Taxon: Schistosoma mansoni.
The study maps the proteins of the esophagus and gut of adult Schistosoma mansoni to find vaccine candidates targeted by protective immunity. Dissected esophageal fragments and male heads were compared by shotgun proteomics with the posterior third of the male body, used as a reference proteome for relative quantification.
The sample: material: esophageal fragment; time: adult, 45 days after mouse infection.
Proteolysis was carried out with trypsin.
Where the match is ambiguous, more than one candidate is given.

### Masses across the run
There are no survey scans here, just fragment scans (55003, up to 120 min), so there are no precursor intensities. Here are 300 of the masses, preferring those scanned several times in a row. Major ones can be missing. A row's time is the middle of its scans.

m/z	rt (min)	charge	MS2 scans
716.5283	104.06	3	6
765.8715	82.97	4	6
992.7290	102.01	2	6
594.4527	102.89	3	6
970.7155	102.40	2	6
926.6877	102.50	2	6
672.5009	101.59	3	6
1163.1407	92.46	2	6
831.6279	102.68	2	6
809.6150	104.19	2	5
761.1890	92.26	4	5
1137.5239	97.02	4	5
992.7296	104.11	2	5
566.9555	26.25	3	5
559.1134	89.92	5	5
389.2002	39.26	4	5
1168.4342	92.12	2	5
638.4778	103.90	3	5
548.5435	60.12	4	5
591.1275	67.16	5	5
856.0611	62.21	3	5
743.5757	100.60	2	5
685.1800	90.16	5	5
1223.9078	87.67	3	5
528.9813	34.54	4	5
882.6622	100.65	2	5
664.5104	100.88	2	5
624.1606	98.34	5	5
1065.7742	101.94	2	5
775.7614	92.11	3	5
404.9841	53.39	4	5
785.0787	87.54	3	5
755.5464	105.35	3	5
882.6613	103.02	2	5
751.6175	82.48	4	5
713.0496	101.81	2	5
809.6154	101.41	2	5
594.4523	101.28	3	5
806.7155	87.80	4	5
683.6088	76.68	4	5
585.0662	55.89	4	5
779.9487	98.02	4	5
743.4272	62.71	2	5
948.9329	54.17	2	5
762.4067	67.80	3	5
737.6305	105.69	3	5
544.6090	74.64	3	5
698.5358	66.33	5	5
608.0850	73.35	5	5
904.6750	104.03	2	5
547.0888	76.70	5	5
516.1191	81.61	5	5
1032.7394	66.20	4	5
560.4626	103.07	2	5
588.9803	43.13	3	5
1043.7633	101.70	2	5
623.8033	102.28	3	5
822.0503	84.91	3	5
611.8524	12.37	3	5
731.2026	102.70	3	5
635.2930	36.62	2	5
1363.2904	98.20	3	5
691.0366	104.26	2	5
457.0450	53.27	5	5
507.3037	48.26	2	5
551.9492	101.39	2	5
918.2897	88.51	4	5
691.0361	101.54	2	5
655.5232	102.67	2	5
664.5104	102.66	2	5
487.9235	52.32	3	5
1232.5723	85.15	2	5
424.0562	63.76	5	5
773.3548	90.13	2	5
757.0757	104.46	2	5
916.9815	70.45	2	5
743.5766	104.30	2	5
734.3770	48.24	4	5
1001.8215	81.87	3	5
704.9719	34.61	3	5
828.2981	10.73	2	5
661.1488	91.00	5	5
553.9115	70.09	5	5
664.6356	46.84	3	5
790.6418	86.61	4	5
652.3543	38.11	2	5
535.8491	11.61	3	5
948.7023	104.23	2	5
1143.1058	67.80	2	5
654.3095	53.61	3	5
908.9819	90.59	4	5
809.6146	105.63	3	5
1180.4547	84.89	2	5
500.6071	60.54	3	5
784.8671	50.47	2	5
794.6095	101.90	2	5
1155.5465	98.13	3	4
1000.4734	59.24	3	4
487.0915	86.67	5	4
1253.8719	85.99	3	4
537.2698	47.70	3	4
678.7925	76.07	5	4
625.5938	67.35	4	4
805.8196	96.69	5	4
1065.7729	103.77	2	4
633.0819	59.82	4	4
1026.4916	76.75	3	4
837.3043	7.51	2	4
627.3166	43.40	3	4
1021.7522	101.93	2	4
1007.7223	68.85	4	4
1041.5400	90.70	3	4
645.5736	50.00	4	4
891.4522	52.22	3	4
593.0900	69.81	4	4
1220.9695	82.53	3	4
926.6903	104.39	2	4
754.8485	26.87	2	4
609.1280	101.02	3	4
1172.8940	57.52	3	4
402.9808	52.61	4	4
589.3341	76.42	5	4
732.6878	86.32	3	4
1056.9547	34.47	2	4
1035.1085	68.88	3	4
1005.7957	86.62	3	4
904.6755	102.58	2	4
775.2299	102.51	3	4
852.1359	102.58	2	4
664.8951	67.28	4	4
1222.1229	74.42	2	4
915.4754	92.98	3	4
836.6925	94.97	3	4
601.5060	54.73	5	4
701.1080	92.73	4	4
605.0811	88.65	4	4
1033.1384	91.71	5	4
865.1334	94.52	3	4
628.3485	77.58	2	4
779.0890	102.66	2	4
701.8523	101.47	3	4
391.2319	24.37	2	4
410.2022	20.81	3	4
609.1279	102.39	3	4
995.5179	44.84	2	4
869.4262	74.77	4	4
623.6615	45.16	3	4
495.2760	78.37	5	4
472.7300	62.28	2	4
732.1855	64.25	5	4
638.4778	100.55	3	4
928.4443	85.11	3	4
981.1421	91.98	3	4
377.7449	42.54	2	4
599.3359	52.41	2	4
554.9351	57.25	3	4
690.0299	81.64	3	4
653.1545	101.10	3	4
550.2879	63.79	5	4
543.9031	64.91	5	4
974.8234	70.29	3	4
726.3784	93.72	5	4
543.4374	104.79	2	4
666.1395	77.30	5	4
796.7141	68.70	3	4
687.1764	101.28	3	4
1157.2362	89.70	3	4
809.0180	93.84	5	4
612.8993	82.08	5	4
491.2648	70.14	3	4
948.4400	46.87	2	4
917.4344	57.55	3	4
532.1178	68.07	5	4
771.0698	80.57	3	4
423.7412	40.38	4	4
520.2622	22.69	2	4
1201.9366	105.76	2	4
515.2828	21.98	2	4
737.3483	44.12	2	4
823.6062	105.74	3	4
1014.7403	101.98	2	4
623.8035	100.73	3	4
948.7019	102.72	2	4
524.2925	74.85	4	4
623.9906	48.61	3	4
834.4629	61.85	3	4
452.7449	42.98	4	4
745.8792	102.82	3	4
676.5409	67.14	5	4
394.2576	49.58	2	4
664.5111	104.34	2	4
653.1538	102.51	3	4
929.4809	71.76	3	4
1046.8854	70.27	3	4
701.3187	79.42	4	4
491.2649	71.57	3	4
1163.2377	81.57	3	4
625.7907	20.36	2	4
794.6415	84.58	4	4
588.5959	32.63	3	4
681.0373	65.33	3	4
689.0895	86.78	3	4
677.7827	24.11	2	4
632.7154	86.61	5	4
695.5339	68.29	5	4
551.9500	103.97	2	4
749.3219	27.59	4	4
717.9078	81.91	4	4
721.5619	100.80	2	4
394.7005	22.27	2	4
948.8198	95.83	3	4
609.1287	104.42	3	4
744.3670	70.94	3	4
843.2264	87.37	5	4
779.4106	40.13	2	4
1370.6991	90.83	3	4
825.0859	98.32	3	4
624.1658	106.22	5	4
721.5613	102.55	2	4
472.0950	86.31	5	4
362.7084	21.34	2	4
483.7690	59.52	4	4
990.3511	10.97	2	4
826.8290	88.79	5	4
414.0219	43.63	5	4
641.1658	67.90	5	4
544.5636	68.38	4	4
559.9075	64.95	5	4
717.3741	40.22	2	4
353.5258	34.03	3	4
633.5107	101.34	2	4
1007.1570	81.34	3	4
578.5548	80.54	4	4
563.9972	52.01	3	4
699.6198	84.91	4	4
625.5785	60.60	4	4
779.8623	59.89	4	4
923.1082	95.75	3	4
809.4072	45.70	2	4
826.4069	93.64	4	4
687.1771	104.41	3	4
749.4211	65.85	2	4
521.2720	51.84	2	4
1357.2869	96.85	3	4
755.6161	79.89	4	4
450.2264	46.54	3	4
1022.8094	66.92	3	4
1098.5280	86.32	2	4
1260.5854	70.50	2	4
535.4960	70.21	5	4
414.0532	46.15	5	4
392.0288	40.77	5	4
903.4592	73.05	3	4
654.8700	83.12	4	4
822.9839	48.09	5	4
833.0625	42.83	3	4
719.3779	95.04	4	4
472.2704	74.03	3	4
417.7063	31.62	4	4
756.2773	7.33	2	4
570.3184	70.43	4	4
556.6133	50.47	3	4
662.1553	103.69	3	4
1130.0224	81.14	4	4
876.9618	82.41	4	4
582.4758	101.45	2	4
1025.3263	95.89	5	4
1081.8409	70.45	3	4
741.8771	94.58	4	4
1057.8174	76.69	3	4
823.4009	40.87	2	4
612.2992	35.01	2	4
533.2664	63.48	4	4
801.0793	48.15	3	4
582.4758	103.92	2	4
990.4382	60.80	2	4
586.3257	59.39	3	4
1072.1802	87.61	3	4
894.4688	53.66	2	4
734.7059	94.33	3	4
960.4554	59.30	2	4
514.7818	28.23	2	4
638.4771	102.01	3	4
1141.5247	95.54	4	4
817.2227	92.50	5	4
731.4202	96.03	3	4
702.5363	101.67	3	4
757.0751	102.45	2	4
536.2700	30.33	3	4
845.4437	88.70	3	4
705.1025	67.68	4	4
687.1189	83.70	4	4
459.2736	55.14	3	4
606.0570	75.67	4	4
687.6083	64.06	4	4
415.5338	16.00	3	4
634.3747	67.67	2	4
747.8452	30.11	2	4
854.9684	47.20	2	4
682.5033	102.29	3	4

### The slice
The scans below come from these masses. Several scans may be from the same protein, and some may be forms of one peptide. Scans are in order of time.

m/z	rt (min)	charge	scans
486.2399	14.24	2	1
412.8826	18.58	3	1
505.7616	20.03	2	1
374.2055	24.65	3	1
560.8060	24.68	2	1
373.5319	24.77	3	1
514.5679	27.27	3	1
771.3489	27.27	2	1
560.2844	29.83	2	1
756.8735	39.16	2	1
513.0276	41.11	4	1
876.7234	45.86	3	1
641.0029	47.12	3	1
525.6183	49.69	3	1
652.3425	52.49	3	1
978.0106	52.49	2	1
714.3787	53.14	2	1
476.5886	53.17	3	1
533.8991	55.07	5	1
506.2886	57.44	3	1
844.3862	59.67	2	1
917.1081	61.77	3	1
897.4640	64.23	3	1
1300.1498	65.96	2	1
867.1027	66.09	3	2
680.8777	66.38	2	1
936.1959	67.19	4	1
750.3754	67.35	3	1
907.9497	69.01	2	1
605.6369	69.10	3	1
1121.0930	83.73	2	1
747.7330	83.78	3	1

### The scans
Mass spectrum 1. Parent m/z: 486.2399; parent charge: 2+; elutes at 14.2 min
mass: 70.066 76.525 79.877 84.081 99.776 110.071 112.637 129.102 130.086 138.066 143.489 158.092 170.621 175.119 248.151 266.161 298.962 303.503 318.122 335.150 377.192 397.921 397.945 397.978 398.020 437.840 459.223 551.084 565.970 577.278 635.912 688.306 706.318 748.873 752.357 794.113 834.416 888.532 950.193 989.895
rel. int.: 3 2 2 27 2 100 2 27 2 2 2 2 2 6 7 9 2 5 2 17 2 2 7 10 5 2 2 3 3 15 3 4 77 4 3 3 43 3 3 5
Top candidate: HKELEC(cam)R - confident, 99%
Protein: non-specific serine/threonine protein kinase (A0A5K4ELN3)
Labelled peaks:
imm K-NH3: 84.081
imm H: 110.071
y1-NH3: 158.092
y1: 175.119
b2-H2O: 248.151
b2: 266.161
y2-NH3: 318.122
y2: 335.150
b3-H2O: 377.192
y4: 577.278
y5-H2O: 688.306
y5: 706.318
y6: 834.416

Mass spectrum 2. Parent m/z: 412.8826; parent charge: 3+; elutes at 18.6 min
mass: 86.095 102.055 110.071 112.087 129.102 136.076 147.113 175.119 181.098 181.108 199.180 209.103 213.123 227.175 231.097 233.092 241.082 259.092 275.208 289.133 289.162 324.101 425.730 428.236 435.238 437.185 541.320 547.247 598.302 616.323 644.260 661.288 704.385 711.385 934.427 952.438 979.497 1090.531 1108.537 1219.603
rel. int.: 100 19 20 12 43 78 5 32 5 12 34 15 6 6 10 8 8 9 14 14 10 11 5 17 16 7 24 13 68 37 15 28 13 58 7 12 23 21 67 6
Top candidate: KEEEYLNRR - confident, 99%
Protein: non-specific serine/threonine protein kinase (A0A5K4ELN3)
Labelled peaks:
imm L/I: 86.095
imm E: 102.055
imm R-NH3: 112.087
imm Y: 136.076
y1: 175.119
int. EE-CO: 231.097
int. EE-H2O: 241.082
int. EE: 259.092
y6²⁺: 425.730
y3-NH3: 428.236
y4-NH3: 541.320
b5-H2O: 661.288
y5-NH3: 704.385
y7: 979.497
y8-H2O: 1090.531
y8: 1108.537

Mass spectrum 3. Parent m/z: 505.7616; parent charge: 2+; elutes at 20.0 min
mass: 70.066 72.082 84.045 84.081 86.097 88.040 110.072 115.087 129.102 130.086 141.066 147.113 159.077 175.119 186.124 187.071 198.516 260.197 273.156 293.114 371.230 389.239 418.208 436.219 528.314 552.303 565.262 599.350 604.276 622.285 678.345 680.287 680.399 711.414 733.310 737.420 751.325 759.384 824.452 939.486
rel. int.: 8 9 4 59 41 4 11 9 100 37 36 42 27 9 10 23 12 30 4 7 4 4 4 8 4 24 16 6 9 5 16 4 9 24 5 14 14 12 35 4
Top candidate: ADSGKYELK - confident, 99%
Protein: non-specific serine/threonine protein kinase (A0A5K4ELN3)
Labelled peaks:
imm E-H2O: 84.045
imm K-NH3: 84.081
imm L/I: 86.097
imm D: 88.040
y1-H2O: 129.102
y1-NH3: 130.086
y1: 147.113
a2: 159.077
int. GK: 186.124
b2: 187.071
y2: 260.197
int. SGK: 273.156
int. YE: 293.114
y3-H2O: 371.230
y3: 389.239
int. SGKY: 436.219
y4: 552.303
b6-H2O: 604.276
b6: 622.285
y5: 680.399
b7-H2O: 733.310
y6: 737.420
b7: 751.325
y7: 824.452
y8: 939.486

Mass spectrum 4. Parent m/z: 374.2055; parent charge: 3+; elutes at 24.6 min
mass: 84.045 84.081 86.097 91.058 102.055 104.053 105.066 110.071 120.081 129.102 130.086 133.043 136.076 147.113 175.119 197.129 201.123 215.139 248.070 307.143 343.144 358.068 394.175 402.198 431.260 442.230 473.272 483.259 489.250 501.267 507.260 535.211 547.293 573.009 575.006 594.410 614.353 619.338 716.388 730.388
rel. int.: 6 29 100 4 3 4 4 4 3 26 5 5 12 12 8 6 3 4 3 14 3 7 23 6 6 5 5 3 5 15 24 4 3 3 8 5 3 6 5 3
Top candidate: SKGEVILSC(cam)K - confident, 99%
Protein: non-specific serine/threonine protein kinase (A0A5K4ELN3)
Labelled peaks:
imm E-H2O: 84.045
imm K-NH3: 84.081
imm L/I: 86.097
imm E: 102.055
y1-H2O: 129.102
y1-NH3: 130.086
imm C(cam): 133.043
y1: 147.113
int. LS: 201.123
int. SC(cam): 248.070
y2: 307.143
y3: 394.175
b4: 402.198
a5: 473.272
b5-H2O: 483.259
y4-H2O: 489.250
b5: 501.267
y4: 507.260
b6: 614.353

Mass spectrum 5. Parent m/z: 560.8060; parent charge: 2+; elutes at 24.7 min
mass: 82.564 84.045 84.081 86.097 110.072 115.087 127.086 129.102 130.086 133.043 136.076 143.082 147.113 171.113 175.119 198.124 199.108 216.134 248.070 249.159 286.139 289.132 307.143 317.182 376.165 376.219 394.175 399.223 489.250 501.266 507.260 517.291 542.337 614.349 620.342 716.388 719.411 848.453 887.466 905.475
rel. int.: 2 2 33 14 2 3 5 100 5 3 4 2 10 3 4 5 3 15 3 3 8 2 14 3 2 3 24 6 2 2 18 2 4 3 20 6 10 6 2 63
The same neutral mass as scan 4, at another charge and at about the same time. Recurring here: scan 4's b5, b6, y1, y2, y3 and y4.
Top candidate: SKGEVILSC(cam)K - confident, 99%
Protein: non-specific serine/threonine protein kinase (A0A5K4ELN3)
Labelled peaks:
imm E-H2O: 84.045
imm K-NH3: 84.081
imm L/I: 86.097
y1-H2O: 129.102
y1-NH3: 130.086
imm C(cam): 133.043
y1: 147.113
b2-H2O: 198.124
b2-NH3: 199.108
b2: 216.134
int. SC(cam): 248.070
int. GEV: 286.139
y2-H2O: 289.132
y2: 307.143
y3-H2O: 376.165
y3: 394.175
b8-NH3²⁺: 399.223
y4-H2O: 489.250
b5: 501.266
y4: 507.260
y9²⁺: 517.291
b6: 614.349
y5: 620.342
y6: 719.411
y7: 848.453
y8-H2O: 887.466
y8: 905.475

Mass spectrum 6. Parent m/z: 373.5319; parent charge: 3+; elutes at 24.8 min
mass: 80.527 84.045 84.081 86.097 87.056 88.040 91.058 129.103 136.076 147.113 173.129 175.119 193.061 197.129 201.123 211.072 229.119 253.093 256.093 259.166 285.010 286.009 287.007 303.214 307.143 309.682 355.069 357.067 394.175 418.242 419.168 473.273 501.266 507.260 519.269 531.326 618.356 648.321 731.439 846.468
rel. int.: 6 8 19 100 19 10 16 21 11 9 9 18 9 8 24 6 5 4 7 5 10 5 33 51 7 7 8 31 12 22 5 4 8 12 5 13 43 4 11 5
Top candidate: NGTDLSLDKR - confident, 99%
Protein: non-specific serine/threonine protein kinase (A0A5K4ELN3)
Labelled peaks:
imm K-NH3: 84.081
imm L/I: 86.097
a1: 87.056
imm D: 88.040
int. LS-CO: 173.129
y1: 175.119
int. LS: 201.123
int. DL: 229.119
b3-NH3: 256.093
y2: 303.214
y5²⁺: 309.682
y3: 418.242
y4: 531.326
y5: 618.356
y6: 731.439
y7: 846.468

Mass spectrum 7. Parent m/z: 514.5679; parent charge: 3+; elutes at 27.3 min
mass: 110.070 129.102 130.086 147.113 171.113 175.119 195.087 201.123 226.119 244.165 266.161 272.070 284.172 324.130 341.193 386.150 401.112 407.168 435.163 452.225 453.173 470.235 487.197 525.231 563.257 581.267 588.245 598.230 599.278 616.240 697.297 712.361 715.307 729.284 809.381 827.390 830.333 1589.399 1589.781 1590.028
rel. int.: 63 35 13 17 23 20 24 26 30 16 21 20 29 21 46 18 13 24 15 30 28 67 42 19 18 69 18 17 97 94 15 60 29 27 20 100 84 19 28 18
Top candidate: TPQC(cam)EVDLEEGHK - probable, 95%
Protein: non-specific serine/threonine protein kinase (A0A5K4ELN3)
Labelled peaks:
imm H: 110.070
y1-H2O: 129.102
y1-NH3: 130.086
y1: 147.113
a2: 171.113
int. GH: 195.087
int. PQ: 226.119
y2-H2O: 266.161
y2: 284.172
int. EGH: 324.130
y3: 341.193
int. PQC(cam): 386.150
y4-H2O: 452.225
int. EEGH: 453.173
y4: 470.235
b4: 487.197
y5-H2O: 581.267
a5: 588.245
b5-H2O: 598.230
y5: 599.278
b5: 616.240
b6-H2O: 697.297
y6: 712.361
b6: 715.307
int. PQC(cam)EVD: 729.284
y7-H2O: 809.381
y7: 827.390
b7: 830.333

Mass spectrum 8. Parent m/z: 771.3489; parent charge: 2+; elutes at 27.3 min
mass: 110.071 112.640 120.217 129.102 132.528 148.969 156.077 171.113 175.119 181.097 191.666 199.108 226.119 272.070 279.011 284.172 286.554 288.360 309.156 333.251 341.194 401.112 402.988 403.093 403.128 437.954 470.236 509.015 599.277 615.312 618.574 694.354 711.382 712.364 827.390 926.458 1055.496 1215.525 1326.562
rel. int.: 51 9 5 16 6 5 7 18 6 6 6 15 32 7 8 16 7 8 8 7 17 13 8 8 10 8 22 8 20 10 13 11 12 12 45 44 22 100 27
The same neutral mass as scan 7, at another charge and at about the same time. Recurring here: that scan's y2, y3, y4, y5, y6 and y7.
Top candidate: TPQC(cam)EVDLEEGHK - confident, 99%
Protein: non-specific serine/threonine protein kinase (A0A5K4ELN3)
Labelled peaks:
imm H: 110.071
y1-H2O: 129.102
a2: 171.113
b2-H2O: 181.097
b2: 199.108
int. PQ: 226.119
y2: 284.172
b3-H2O: 309.156
y3: 341.194
y4: 470.236
y5: 599.277
y6-H2O: 694.354
y6: 712.364
y7: 827.390
y8: 926.458
y9: 1055.496
y10: 1215.525
y11-NH3: 1326.562

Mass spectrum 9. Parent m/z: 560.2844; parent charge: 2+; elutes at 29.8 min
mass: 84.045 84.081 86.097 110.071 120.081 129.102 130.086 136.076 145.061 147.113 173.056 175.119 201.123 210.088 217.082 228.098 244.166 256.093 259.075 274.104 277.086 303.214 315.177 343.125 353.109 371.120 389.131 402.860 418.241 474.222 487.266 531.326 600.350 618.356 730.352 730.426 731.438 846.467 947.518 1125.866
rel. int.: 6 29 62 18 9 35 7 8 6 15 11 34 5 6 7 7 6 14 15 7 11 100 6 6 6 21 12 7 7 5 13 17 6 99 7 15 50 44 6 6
Against scan 6, the neutral mass is about 0.98 Da heavier. Shared peaks include that scan's y1, y2, y3, y4, y5, y6 and y7.
Top candidate: N(deam)GTDLSLDKR - confident, 98%
Protein: non-specific serine/threonine protein kinase (A0A5K4ELN3)
Labelled peaks:
imm K-NH3: 84.081
imm L/I: 86.097
a2: 145.061
b2: 173.056
y1: 175.119
int. LS: 201.123
int. TD: 217.082
b3-H2O: 256.093
b3: 274.104
y2: 303.214
b4-H2O: 371.120
b4: 389.131
y3: 418.241
y4: 531.326
y5-H2O: 600.350
y5: 618.356
y6: 731.438
y7: 846.467
y8: 947.518

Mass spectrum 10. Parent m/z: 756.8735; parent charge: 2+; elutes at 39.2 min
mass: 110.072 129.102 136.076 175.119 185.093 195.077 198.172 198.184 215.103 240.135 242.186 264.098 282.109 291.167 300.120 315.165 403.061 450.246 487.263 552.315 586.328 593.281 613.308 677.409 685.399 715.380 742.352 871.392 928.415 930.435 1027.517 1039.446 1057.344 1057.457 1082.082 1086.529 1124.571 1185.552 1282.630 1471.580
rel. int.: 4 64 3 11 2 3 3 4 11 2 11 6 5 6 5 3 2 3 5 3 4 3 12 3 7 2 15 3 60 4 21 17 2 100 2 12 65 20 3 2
Top candidate: VDLKEGEEYQFR - confident, 99%
Protein: non-specific serine/threonine protein kinase (A0A5K4ELN3)
Labelled peaks:
imm Y: 136.076
y1: 175.119
b2: 215.103
int. LK: 242.186
int. KEG: 315.165
y3: 450.246
y9²⁺: 593.281
y4: 613.308
y5: 742.352
y6: 871.392
y7: 928.415
y8-H2O: 1039.446
y8: 1057.457
y9: 1185.552

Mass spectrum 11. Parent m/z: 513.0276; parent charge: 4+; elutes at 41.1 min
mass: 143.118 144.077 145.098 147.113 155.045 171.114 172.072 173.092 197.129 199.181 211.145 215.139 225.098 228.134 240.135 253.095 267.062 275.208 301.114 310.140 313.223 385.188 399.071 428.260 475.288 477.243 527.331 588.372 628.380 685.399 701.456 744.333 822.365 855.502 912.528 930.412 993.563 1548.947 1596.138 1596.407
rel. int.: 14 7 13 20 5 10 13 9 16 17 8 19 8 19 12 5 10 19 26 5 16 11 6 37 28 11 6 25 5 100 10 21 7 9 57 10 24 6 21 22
Top candidate: NGELITANDKYEILAEKK - probable, 90%
Protein: non-specific serine/threonine protein kinase (A0A5K4ELN3)
Labelled peaks:
a2: 144.077
y1: 147.113
b2-NH3: 155.045
b2: 172.072
y2: 275.208
b3: 301.114
y4: 475.288
y5: 588.372
y6: 701.456
y8: 993.563

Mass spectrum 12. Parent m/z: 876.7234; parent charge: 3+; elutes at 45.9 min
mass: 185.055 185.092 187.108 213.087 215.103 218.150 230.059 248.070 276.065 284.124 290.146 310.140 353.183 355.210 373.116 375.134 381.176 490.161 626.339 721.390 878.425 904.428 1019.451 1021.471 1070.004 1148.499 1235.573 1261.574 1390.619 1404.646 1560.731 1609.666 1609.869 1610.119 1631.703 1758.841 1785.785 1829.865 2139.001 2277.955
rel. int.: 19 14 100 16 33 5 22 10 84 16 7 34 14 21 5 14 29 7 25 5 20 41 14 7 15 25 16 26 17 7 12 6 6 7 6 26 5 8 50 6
Top candidate: DVC(cam)DPPDAPTGLEIEDYDRDHAK - confident, 99%
Protein: non-specific serine/threonine protein kinase (A0A5K4ELN3)
Labelled peaks:
int. DP-CO: 185.092
a2: 187.108
int. DP: 213.087
b2: 215.103
y2: 218.150
int. C(cam)D-CO: 248.070
int. C(cam)D: 276.065
int. PDA: 284.124
int. DPP: 310.140
y3: 355.210
int. C(cam)DP: 373.116
b3: 375.134
int. PPDA: 381.176
b4: 490.161
y5: 626.339
y7: 904.428
y8: 1019.451
y18²⁺: 1021.471
y19²⁺: 1070.004
y9: 1148.499
y10: 1261.574
y11: 1390.619
y13: 1560.731
y15: 1758.841
y16: 1829.865
y19: 2139.001

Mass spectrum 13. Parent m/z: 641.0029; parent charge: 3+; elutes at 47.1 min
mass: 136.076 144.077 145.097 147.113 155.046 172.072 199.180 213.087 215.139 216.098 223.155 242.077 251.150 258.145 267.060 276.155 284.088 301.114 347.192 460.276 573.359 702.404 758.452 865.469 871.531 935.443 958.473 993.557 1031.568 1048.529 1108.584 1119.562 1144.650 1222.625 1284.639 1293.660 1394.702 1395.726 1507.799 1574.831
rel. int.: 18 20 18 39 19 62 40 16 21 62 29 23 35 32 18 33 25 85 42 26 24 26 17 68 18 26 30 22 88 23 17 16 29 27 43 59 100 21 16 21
Compared with scan 11, this peptide measures about 128.09 Da lighter. Recurring here: that scan's b2, b3 and y1. Shifted by that mass: scan 11's y4 to 347.192 (y3 here), y5 to 460.276 (y4 here), y6 to 573.359 (y5 here), y8 to 865.469 (y7 here).
Top candidate: NGELITANDKYEILAEK - confident, 99%
Protein: non-specific serine/threonine protein kinase (A0A5K4ELN3)
Labelled peaks:
imm Y: 136.076
a2: 144.077
y1: 147.113
b2-NH3: 155.046
b2: 172.072
int. IT: 215.139
y2-H2O: 258.145
y2: 276.155
b3-NH3: 284.088
b3: 301.114
y3: 347.192
y4: 460.276
y5: 573.359
y6: 702.404
y7: 865.469
y8: 993.557
y9: 1108.584
y10: 1222.625
y11: 1293.660
y12: 1394.702
y13: 1507.799
Likely interfering peptide: HLC(cam)IALLQASR, 2+, precursor 641.36. Ions: b2 251.150, y7 758.452, y8 871.531, y9 1031.568, y10 1144.650

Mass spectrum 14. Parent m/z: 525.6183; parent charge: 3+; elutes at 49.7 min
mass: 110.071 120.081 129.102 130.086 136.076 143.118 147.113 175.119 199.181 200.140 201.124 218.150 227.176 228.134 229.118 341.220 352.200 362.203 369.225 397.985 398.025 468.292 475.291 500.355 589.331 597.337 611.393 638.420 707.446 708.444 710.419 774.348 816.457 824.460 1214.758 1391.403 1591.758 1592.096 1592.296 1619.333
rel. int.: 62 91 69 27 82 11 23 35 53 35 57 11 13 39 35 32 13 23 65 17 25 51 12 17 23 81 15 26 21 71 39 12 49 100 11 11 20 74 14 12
Top candidate: LGDSTATINLNIGSAK - probable, 90%
Protein: non-specific serine/threonine protein kinase (A0A5K4ELN3)
Labelled peaks:
y1-H2O: 129.102
y1-NH3: 130.086
a2: 143.118
y1: 147.113
y2-H2O: 200.140
y2-NH3: 201.124
y2: 218.150
y4: 362.203
y5: 475.291
y6: 589.331
y8: 816.457

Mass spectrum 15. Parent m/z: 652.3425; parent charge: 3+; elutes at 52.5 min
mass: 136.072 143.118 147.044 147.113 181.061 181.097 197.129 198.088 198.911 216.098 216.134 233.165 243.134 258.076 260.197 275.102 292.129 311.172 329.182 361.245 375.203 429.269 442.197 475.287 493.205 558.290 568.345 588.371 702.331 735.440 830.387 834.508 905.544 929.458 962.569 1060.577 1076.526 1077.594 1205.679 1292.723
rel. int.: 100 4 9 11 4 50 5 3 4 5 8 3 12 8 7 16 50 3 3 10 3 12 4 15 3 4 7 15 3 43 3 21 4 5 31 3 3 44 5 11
Top candidate: YQIEESKDGAVFLNTLK - confident, 99%
Protein: non-specific serine/threonine protein kinase (A0A5K4ELN3)
Labelled peaks:
y1: 147.113
int. NT-H2O: 198.088
int. NT: 216.098
int. SK: 216.134
int. IE: 243.134
y2: 260.197
b2-NH3: 275.102
b2: 292.129
int. LNT-H2O: 311.172
int. LNT: 329.182
y3: 361.245
int. FLN: 375.203
y4: 475.287
y5: 588.371
y6: 735.440
y7: 834.508
y8: 905.544
y9: 962.569
y10: 1077.594
y11: 1205.679
y12: 1292.723

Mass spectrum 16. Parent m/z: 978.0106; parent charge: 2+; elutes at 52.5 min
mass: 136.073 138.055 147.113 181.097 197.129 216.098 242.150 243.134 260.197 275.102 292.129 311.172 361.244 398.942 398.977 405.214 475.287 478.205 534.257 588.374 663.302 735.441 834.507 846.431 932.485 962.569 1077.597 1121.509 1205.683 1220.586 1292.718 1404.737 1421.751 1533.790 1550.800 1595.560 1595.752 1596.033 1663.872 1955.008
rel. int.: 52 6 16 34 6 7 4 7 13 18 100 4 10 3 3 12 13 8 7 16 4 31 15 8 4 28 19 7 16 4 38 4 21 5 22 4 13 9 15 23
Same neutral mass as scan 15, in a different charge state and at about the same time. The peaks in common include that scan's y4, y5, y6, y7, y9, y10, y11 and y12.
Top candidate: YQIEESKDGAVFLNTLK - confident, 99%
Protein: non-specific serine/threonine protein kinase (A0A5K4ELN3)
Labelled peaks:
imm Y: 136.073
y1: 147.113
int. NT: 216.098
int. QI: 242.150
int. IE: 243.134
y2: 260.197
b2-NH3: 275.102
b2: 292.129
y3: 361.244
b3: 405.214
y4: 475.287
b4: 534.257
y5: 588.374
b5: 663.302
y6: 735.441
y7: 834.507
y9: 962.569
y10: 1077.597
b10: 1121.509
y11: 1205.683
b11: 1220.586
y12: 1292.718
y13-NH3: 1404.737
y13: 1421.751
y14-NH3: 1533.790
y14: 1550.800
y15: 1663.872
parent: 1955.008

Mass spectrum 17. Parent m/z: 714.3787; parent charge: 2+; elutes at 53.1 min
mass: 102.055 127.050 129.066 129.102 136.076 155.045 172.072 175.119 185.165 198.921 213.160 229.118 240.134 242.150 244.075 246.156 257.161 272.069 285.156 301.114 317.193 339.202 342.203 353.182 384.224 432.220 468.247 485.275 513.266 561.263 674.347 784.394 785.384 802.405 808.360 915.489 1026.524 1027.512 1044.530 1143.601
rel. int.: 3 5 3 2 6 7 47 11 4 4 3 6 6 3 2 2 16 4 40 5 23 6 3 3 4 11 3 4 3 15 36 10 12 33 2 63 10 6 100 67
Top candidate: GNIVELQLEDAAR - confident, 99%
Protein: non-specific serine/threonine protein kinase (A0A5K4ELN3)
Labelled peaks:
imm E: 102.055
b2-NH3: 155.045
b2: 172.072
y1: 175.119
int. IV-CO: 185.165
int. IV: 213.160
int. VE: 229.118
int. LQ: 242.150
y2: 246.156
a3: 257.161
b3: 285.156
y3: 317.193
int. IVE: 342.203
b4: 384.224
y4: 432.220
a5: 485.275
b5: 513.266
y5: 561.263
y6: 674.347
y7-H2O: 784.394
y7-NH3: 785.384
y7: 802.405
y8: 915.489
y9-H2O: 1026.524
y9-NH3: 1027.512
y9: 1044.530
y10: 1143.601

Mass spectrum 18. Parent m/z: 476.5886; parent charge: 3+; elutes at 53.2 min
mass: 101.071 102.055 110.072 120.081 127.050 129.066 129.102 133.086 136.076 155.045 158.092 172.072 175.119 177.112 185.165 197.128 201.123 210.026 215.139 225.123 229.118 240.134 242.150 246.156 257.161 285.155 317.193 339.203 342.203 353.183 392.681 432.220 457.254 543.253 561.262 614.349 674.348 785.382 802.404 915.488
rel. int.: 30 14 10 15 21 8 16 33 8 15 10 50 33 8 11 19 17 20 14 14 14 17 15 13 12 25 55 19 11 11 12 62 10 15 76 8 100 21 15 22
Same neutral mass as scan 17, in a different charge state and at about the same time. Shared peaks include that scan's y1, y2, y3, y4, y5, y6, y7 and y8.
Top candidate: GNIVELQLEDAAR - confident, 99%
Protein: non-specific serine/threonine protein kinase (A0A5K4ELN3)
Labelled peaks:
imm Q: 101.071
imm E: 102.055
b2-NH3: 155.045
y1-NH3: 158.092
b2: 172.072
y1: 175.119
int. VE-CO: 201.123
int. VE: 229.118
int. LQ: 242.150
y2: 246.156
a3: 257.161
b3: 285.155
y3: 317.193
int. IVE: 342.203
y4: 432.220
y5-H2O: 543.253
y5: 561.262
y6: 674.348
y7-NH3: 785.382
y7: 802.404
y8: 915.488

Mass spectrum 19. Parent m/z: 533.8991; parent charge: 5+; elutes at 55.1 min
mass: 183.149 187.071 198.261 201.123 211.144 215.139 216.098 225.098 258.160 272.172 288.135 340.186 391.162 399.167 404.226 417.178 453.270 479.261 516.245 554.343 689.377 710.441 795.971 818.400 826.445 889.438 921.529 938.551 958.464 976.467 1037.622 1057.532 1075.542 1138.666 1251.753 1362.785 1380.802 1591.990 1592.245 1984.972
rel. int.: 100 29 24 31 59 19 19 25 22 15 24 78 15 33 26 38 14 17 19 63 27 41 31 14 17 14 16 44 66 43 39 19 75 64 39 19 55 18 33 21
Top candidate: LKNEFGEASVPLELTVLDRPGKPR - confident, 99%
Protein: non-specific serine/threonine protein kinase (A0A5K4ELN3)
Labelled peaks:
int. PL-CO: 183.149
int. GE: 187.071
int. TV: 201.123
int. PL: 211.144
int. LT: 215.139
y2: 272.172
int. PLE: 340.186
int. NEF: 391.162
int. PLEL: 453.270
y5: 554.343
y6: 710.441
y14²⁺: 795.971
b7: 818.400
b8: 889.438
y8-NH3: 921.529
y8: 938.551
b9-H2O: 958.464
b9: 976.467
y9: 1037.622
b10-H2O: 1057.532
b10: 1075.542
y10: 1138.666
y11: 1251.753
y12-H2O: 1362.785
y12: 1380.802

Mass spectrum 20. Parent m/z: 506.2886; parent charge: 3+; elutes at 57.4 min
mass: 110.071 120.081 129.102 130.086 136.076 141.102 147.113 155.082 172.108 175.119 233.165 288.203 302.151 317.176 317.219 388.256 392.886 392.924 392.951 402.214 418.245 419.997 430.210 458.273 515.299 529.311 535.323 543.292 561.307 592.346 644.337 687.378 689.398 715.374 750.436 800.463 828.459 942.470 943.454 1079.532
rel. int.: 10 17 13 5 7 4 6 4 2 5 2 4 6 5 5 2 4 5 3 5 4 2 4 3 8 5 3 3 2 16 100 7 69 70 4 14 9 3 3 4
Top candidate: RTSLADAIPGFAGLK - confident, 99%
Protein: non-specific serine/threonine protein kinase (A0A5K4ELN3)
Labelled peaks:
imm F: 120.081
y1-H2O: 129.102
y1-NH3: 130.086
y1: 147.113
int. PG: 155.082
int. PGF: 302.151
y3: 317.219
y4: 388.256
int. PGFAG: 430.210
b4: 458.273
b5: 529.311
y5: 535.323
int. PGFAGL: 543.292
y6: 592.346
b6: 644.337
a7: 687.378
y7: 689.398
b7: 715.374
a8: 800.463
b8: 828.459

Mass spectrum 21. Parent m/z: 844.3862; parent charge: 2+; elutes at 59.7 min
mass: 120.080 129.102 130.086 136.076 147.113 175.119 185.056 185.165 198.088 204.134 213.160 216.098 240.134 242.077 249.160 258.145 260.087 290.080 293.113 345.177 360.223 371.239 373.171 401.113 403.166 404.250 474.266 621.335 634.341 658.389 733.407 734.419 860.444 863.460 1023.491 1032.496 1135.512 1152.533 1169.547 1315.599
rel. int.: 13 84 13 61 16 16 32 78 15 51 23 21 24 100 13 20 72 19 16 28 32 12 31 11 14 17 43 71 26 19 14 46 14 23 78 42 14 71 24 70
Top candidate: DSGLYEC(cam)EIFNGVGK - confident, 99%
Protein: non-specific serine/threonine protein kinase (A0A5K4ELN3)
Labelled peaks:
imm F: 120.080
y1-H2O: 129.102
y1-NH3: 130.086
imm Y: 136.076
y1: 147.113
b2-H2O: 185.056
y2: 204.134
int. SGL-H2O: 240.134
b3-H2O: 242.077
int. SGL: 258.145
b3: 260.087
int. EC(cam): 290.080
int. YE: 293.113
a4: 345.177
y4: 360.223
b4: 373.171
int. C(cam)EI: 403.166
y5: 474.266
y6: 621.335
y7: 734.419
y8: 863.460
y9: 1023.491
y10-NH3: 1135.512
y10: 1152.533
y11: 1315.599

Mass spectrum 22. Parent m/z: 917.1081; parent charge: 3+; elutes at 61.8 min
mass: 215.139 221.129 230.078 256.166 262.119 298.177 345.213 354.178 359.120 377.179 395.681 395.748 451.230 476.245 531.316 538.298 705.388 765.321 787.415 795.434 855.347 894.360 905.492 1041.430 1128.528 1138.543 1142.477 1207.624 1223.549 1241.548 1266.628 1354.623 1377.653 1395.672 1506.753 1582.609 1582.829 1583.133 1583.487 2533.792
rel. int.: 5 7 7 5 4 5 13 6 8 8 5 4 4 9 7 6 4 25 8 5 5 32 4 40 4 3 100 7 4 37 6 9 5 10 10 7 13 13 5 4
Top candidate: ELKPQQALENDELVTFEC(cam)EVSDR - probable, 90%
Protein: non-specific serine/threonine protein kinase (A0A5K4ELN3)
Labelled peaks:
a2: 215.139
int. ND: 230.078
int. PQQ: 354.178
int. END: 359.120
y3: 377.179
y4: 476.245
int. PQQAL: 538.298
y6: 765.321
b7: 795.434
y7: 894.360
y8: 1041.430
b19-H2O²⁺: 1128.528
y9: 1142.477
y10: 1241.548
b11: 1266.628
y11: 1354.623
b12-H2O: 1377.653
b12: 1395.672

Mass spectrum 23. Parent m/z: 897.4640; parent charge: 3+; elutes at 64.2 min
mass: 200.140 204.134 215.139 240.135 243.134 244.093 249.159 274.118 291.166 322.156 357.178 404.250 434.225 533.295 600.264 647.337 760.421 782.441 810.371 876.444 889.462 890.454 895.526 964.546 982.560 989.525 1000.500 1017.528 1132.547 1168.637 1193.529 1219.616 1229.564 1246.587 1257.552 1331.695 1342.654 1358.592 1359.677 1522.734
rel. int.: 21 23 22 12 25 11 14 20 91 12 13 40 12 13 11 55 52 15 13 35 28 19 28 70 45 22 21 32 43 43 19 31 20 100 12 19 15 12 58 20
Top candidate: LEAKPAATLSWYLNDQEINEISGK - confident, 99%
Protein: non-specific serine/threonine protein kinase (A0A5K4ELN3)
Labelled peaks:
int. AK: 200.140
y2: 204.134
a2: 215.139
int. PAA: 240.135
b2: 243.134
int. DQ: 244.093
int. SW: 274.118
y3: 291.166
int. EIN: 357.178
y4: 404.250
y5: 533.295
y6: 647.337
y7: 760.421
b8: 782.441
y8: 889.462
b9: 895.526
b10-H2O: 964.546
b10: 982.560
y9-NH3: 1000.500
y9: 1017.528
y10: 1132.547
b11: 1168.637
y11-NH3: 1229.564
y11: 1246.587
b12: 1331.695
y12-NH3: 1342.654
y12: 1359.677
y13: 1522.734
Likely interfering peptide: YKIDSSDPESAYITELTNNIASEK, 3+, precursor 896.77. Ions: y4 434.225, y8 876.444, y9 989.525, b11 1193.529, y11 1219.616

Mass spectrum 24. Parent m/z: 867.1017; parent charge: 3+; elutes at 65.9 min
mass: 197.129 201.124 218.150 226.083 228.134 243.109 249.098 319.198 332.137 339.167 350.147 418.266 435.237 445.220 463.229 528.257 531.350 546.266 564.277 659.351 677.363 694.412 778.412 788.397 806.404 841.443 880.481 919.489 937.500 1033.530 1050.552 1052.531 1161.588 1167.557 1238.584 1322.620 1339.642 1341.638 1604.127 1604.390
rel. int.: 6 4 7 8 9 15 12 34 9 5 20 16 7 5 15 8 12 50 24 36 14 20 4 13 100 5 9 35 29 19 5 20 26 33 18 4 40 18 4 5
Top candidate: (pyro)-QHTLTLEINQVTADDGGEYLVTAK - confident, 99%
Protein: non-specific serine/threonine protein kinase (A0A5K4ELN3)
Labelled peaks:
y2-NH3: 201.124
y2: 218.150
int. IN: 228.134
int. NQ: 243.109
b2: 249.098
y3: 319.198
b3-H2O: 332.137
b3: 350.147
y4: 418.266
a4: 435.237
b4-H2O: 445.220
b4: 463.229
y5: 531.350
b5-H2O: 546.266
b5: 564.277
b6-H2O: 659.351
b6: 677.363
y6: 694.412
a7: 778.412
b7-H2O: 788.397
b7: 806.404
y8: 880.481
b8: 919.489
y9: 937.500
b9: 1033.530
y10: 1052.531
b10: 1161.588
y11: 1167.557
y12: 1238.584
y13-NH3: 1322.620
y13: 1339.642

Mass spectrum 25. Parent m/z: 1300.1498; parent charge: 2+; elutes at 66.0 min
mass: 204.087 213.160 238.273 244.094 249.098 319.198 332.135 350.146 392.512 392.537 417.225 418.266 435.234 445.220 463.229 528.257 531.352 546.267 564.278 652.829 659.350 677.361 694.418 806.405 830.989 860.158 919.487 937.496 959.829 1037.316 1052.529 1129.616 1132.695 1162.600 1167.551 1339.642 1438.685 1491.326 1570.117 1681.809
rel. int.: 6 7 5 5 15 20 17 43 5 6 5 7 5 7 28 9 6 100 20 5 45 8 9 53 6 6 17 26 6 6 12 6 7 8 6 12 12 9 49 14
Same neutral mass as scan 24, in a different charge state and at about the same time. Shared peaks include scan 24's y3, y4, y5, y6, y9, y10, y11 and y13.
Top candidate: (pyro)-QHTLTLEINQVTADDGGEYLVTAK - confident, 99%
Protein: non-specific serine/threonine protein kinase (A0A5K4ELN3)
Labelled peaks:
int. LV: 213.160
int. GGE: 244.094
b2: 249.098
y3: 319.198
b3-H2O: 332.135
b3: 350.146
y4: 418.266
a4: 435.234
b4-H2O: 445.220
b4: 463.229
y5: 531.352
b5-H2O: 546.267
b5: 564.278
b6-H2O: 659.350
b6: 677.361
y6: 694.418
b7: 806.405
b8: 919.487
y9: 937.496
y10: 1052.529
y11: 1167.551
y13: 1339.642

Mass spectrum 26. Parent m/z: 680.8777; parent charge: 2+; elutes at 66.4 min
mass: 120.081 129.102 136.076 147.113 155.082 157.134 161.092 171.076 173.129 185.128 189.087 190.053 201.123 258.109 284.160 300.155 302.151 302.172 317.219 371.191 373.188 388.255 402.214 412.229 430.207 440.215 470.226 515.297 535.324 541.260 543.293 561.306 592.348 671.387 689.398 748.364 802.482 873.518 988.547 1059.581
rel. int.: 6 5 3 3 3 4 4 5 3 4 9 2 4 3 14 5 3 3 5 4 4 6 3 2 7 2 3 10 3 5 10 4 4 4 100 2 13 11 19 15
Compared with scan 20, the neutral mass is about 156.10 Da lighter. Shared peaks include that scan's y1, y3, y4, y5, y6 and y7. Moved by the same mass: that scan's b4 to 302.172 (b3 here).
Top candidate: TSLADAIPGFAGLK - confident, 99%
Protein: non-specific serine/threonine protein kinase (A0A5K4ELN3)
Labelled peaks:
imm F: 120.081
y1-H2O: 129.102
y1: 147.113
int. PG: 155.082
int. LA-CO: 157.134
a2: 161.092
b2-H2O: 171.076
int. SL-CO: 173.129
int. LA: 185.128
b2: 189.087
int. SL: 201.123
int. ADA: 258.109
b3-H2O: 284.160
int. LAD: 300.155
int. PGF: 302.151
b3: 302.172
y3: 317.219
int. LADA: 371.191
int. PGFA: 373.188
y4: 388.255
int. PGFAG: 430.207
b5-H2O: 470.226
y5: 535.324
b6-H2O: 541.260
int. PGFAGL: 543.293
y6: 592.348
y7: 689.398
y8: 802.482
y9: 873.518
y10: 988.547
y11: 1059.581

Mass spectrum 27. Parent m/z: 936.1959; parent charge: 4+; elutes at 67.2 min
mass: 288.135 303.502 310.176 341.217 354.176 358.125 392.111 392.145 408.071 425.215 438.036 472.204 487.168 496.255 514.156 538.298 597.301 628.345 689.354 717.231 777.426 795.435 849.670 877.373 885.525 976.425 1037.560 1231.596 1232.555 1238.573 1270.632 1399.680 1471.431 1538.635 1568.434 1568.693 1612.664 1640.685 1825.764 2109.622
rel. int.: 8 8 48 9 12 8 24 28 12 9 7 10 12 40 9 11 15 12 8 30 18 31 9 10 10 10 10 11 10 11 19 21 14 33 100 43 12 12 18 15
Top candidate: ELKPQQALENDELVTFEC(cam)EVSDRDAEVTWYK - possible, 60%
Protein: non-specific serine/threonine protein kinase (A0A5K4ELN3), if the peptide is right
Labelled peaks:
y2: 310.176
int. PQQ: 354.176
int. PQQA: 425.215
int. LEND: 472.204
y3: 496.255
int. PQQAL: 538.298
y4: 597.301
b7-H2O: 777.426
b7: 795.435
b9: 1037.560
y20²⁺: 1238.573

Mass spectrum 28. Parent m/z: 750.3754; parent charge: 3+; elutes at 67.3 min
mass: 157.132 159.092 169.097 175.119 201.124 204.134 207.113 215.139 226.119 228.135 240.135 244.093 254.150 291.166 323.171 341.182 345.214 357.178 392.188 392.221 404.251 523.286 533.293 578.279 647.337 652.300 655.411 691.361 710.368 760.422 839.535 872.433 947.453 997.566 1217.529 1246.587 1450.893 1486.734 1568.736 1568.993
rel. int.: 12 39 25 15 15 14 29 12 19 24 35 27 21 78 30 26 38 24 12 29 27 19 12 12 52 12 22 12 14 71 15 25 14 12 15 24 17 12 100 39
Against scan 23, the neutral mass is about 441.27 Da lighter. The peaks in common include scan 23's y2, y3, y4, y5, y6, y7 and y11. Shifted by that mass: scan 23's b8 to 341.182 (b4 here).
Top candidate: PAATLSWYLNDQEINEISGK - confident, 99%
Protein: non-specific serine/threonine protein kinase (A0A5K4ELN3)
Labelled peaks:
imm W: 159.092
b2: 169.097
int. LS: 201.124
y2: 204.134
int. TL: 215.139
int. LN: 228.135
b3: 240.135
int. DQ: 244.093
y3: 291.166
b4-H2O: 323.171
b4: 341.182
int. EIN: 357.178
y4: 404.251
b6-H2O: 523.286
y5: 533.293
y6: 647.337
y7: 760.422
b8-H2O: 872.433
y11: 1246.587

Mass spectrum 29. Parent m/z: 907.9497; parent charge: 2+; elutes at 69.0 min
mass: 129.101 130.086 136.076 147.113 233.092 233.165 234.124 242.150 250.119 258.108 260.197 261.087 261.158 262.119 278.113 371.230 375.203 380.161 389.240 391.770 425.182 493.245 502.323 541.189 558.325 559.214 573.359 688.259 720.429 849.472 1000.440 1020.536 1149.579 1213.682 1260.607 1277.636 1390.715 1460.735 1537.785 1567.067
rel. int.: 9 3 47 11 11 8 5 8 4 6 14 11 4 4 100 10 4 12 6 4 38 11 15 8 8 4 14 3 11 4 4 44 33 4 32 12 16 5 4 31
Top candidate: YNFLQEGNEFALEIK - confident, 99%
Protein: non-specific serine/threonine protein kinase (A0A5K4ELN3)
Labelled peaks:
y1-H2O: 129.101
y1-NH3: 130.086
imm Y: 136.076
y1: 147.113
int. FL-CO: 233.165
int. NF-CO: 234.124
int. LQ: 242.150
a2: 250.119
int. QE: 258.108
y2: 260.197
b2-NH3: 261.087
int. FL: 261.158
int. NF: 262.119
b2: 278.113
y3-H2O: 371.230
int. NFL: 375.203
y3: 389.240
b3: 425.182
y4: 502.323
y5: 573.359
y6: 720.429
y7: 849.472
y9: 1020.536
y10: 1149.579
y11-NH3: 1260.607
y11: 1277.636
y12: 1390.715
y13: 1537.785

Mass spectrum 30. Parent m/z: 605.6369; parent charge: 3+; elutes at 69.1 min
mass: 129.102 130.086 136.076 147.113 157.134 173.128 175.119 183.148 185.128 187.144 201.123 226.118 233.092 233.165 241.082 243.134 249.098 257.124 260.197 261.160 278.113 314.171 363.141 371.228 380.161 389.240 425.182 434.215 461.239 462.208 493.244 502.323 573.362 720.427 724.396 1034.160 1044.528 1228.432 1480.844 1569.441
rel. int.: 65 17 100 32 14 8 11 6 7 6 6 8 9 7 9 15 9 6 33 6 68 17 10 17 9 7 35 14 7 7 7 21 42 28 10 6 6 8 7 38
Same neutral mass as scan 29, at another charge and at about the same time. Shared peaks include scan 29's b2, b3, y1, y2, y3, y4, y5 and y6.
Top candidate: YNFLQEGNEFALEIK - confident, 99%
Protein: non-specific serine/threonine protein kinase (A0A5K4ELN3)
Labelled peaks:
y1-H2O: 129.102
y1-NH3: 130.086
imm Y: 136.076
y1: 147.113
int. AL-CO: 157.134
int. AL: 185.128
int. FL-CO: 233.165
int. LE: 243.134
y2: 260.197
int. FL: 261.160
b2: 278.113
int. ALE: 314.171
y3-H2O: 371.228
y3: 389.240
b3: 425.182
int. EFAL: 461.239
y4: 502.323
y5: 573.362
y6: 720.427

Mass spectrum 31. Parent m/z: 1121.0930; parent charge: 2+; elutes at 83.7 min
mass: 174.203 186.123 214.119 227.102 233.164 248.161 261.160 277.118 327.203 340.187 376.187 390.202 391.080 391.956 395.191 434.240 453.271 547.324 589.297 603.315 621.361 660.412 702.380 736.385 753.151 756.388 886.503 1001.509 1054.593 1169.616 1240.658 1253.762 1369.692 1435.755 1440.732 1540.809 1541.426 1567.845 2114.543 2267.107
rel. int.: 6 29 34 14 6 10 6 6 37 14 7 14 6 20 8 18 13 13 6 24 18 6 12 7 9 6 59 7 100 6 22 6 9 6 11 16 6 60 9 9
Top candidate: NVIFEVVAEADPAPEILWTK - confident, 99%
Protein: non-specific serine/threonine protein kinase (A0A5K4ELN3)
Labelled peaks:
a2: 186.123
b2: 214.119
int. PE: 227.102
int. IF-CO: 233.164
y2: 248.161
int. IF: 261.160
int. FE: 277.118
b3: 327.203
int. PEI: 340.187
int. FEV: 376.187
int. IFE: 390.202
int. PAPE: 395.191
y3: 434.240
int. PEIL: 453.271
y4: 547.324
b5: 603.315
int. PAPEIL: 621.361
y5: 660.412
b6: 702.380
y7: 886.503
y9: 1054.593
y10: 1169.616
y11: 1240.658
y12: 1369.692
y13: 1440.732

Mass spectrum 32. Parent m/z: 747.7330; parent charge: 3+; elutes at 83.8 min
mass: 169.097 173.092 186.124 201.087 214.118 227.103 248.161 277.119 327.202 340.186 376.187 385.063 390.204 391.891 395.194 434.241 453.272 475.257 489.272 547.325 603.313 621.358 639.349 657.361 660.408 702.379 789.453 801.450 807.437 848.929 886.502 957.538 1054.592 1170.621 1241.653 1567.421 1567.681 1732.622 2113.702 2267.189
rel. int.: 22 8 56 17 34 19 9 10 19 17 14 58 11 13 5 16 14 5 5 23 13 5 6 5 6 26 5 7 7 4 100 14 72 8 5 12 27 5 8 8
Same neutral mass as scan 31, at another charge and at about the same time. The peaks in common include scan 31's b5, b6, y2, y3, y4, y5, y7 and y9.
Top candidate: NVIFEVVAEADPAPEILWTK - confident, 99%
Protein: non-specific serine/threonine protein kinase (A0A5K4ELN3)
Labelled peaks:
int. PA: 169.097
int. AE-CO: 173.092
a2: 186.124
int. AE: 201.087
b2: 214.118
int. PE: 227.103
y2: 248.161
int. FE: 277.119
b3: 327.202
int. PEI: 340.186
int. FEV: 376.187
int. IFE: 390.204
int. PAPE: 395.194
y3: 434.241
int. PEIL: 453.272
int. FEVV: 475.257
int. VIFE: 489.272
y4: 547.325
b5: 603.313
int. PAPEIL: 621.358
int. PEILW: 639.349
y5: 660.408
b6: 702.379
y6: 789.453
b7: 801.450
y7: 886.502
y8: 957.538
y9: 1054.592

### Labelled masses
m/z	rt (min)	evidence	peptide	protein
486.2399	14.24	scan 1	HKELEC(cam)R	non-specific serine/threonine protein kinase (A0A5K4ELN3)
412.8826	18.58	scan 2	KEEEYLNRR	non-specific serine/threonine protein kinase (A0A5K4ELN3)
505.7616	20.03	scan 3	ADSGKYELK	non-specific serine/threonine protein kinase (A0A5K4ELN3)
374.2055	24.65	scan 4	SKGEVILSC(cam)K	non-specific serine/threonine protein kinase (A0A5K4ELN3)
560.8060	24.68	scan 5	SKGEVILSC(cam)K	non-specific serine/threonine protein kinase (A0A5K4ELN3)
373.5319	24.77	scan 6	NGTDLSLDKR	non-specific serine/threonine protein kinase (A0A5K4ELN3)
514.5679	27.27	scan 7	TPQC(cam)EVDLEEGHK	non-specific serine/threonine protein kinase (A0A5K4ELN3)
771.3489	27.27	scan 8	TPQC(cam)EVDLEEGHK	non-specific serine/threonine protein kinase (A0A5K4ELN3)
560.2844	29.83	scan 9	N(deam)GTDLSLDKR	non-specific serine/threonine protein kinase (A0A5K4ELN3)
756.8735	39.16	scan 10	VDLKEGEEYQFR	non-specific serine/threonine protein kinase (A0A5K4ELN3)
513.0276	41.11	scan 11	NGELITANDKYEILAEKK	non-specific serine/threonine protein kinase (A0A5K4ELN3)
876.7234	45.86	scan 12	DVC(cam)DPPDAPTGLEIEDYDRDHAK	non-specific serine/threonine protein kinase (A0A5K4ELN3)
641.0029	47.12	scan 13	NGELITANDKYEILAEK	non-specific serine/threonine protein kinase (A0A5K4ELN3)
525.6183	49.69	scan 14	LGDSTATINLNIGSAK	non-specific serine/threonine protein kinase (A0A5K4ELN3)
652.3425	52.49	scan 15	YQIEESKDGAVFLNTLK	non-specific serine/threonine protein kinase (A0A5K4ELN3)
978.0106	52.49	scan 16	YQIEESKDGAVFLNTLK	non-specific serine/threonine protein kinase (A0A5K4ELN3)
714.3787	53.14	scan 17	GNIVELQLEDAAR	non-specific serine/threonine protein kinase (A0A5K4ELN3)
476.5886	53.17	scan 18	GNIVELQLEDAAR	non-specific serine/threonine protein kinase (A0A5K4ELN3)
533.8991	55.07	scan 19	LKNEFGEASVPLELTVLDRPGKPR	non-specific serine/threonine protein kinase (A0A5K4ELN3)
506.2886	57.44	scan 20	RTSLADAIPGFAGLK	non-specific serine/threonine protein kinase (A0A5K4ELN3)
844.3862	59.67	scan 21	DSGLYEC(cam)EIFNGVGK	non-specific serine/threonine protein kinase (A0A5K4ELN3)
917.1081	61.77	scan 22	ELKPQQALENDELVTFEC(cam)EVSDR	non-specific serine/threonine protein kinase (A0A5K4ELN3)
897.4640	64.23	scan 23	LEAKPAATLSWYLNDQEINEISGK	non-specific serine/threonine protein kinase (A0A5K4ELN3)
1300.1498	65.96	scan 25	(pyro)-QHTLTLEINQVTADDGGEYLVTAK	non-specific serine/threonine protein kinase (A0A5K4ELN3)
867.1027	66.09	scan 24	(pyro)-QHTLTLEINQVTADDGGEYLVTAK	non-specific serine/threonine protein kinase (A0A5K4ELN3)
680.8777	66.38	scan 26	TSLADAIPGFAGLK	non-specific serine/threonine protein kinase (A0A5K4ELN3)
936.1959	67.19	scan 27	ELKPQQALENDELVTFEC(cam)EVSDRDAEVTWYK (uncertain)	non-specific serine/threonine protein kinase (A0A5K4ELN3), if the peptide is right
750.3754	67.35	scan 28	PAATLSWYLNDQEINEISGK	non-specific serine/threonine protein kinase (A0A5K4ELN3)
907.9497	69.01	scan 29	YNFLQEGNEFALEIK	non-specific serine/threonine protein kinase (A0A5K4ELN3)
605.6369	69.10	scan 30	YNFLQEGNEFALEIK	non-specific serine/threonine protein kinase (A0A5K4ELN3)
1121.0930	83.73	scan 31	NVIFEVVAEADPAPEILWTK	non-specific serine/threonine protein kinase (A0A5K4ELN3)
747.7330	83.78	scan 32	NVIFEVVAEADPAPEILWTK	non-specific serine/threonine protein kinase (A0A5K4ELN3)

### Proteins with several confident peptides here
- Scans 1, 2, 3, 4, 5, 6, 7, 8, 9, 10, 11, 12, 13, 14, 15, 16, 17, 18, 19, 20, 21, 22, 23, 24, 25, 26, 28, 29, 30, 31 and 32: 23 peptides of non-specific serine/threonine protein kinase (A0A5K4ELN3). These scans cover residues 21-40, 61-84, 87-102, 122-155, 261-277, 379-393, 449-458, 538-546, 575-589, 645-659, 787-809, 818-835, 888-894, 1018-1063, 1114-1126, 1153-1175 and 1217-1228 of its 6393 residues. Scan 27 may belong here too.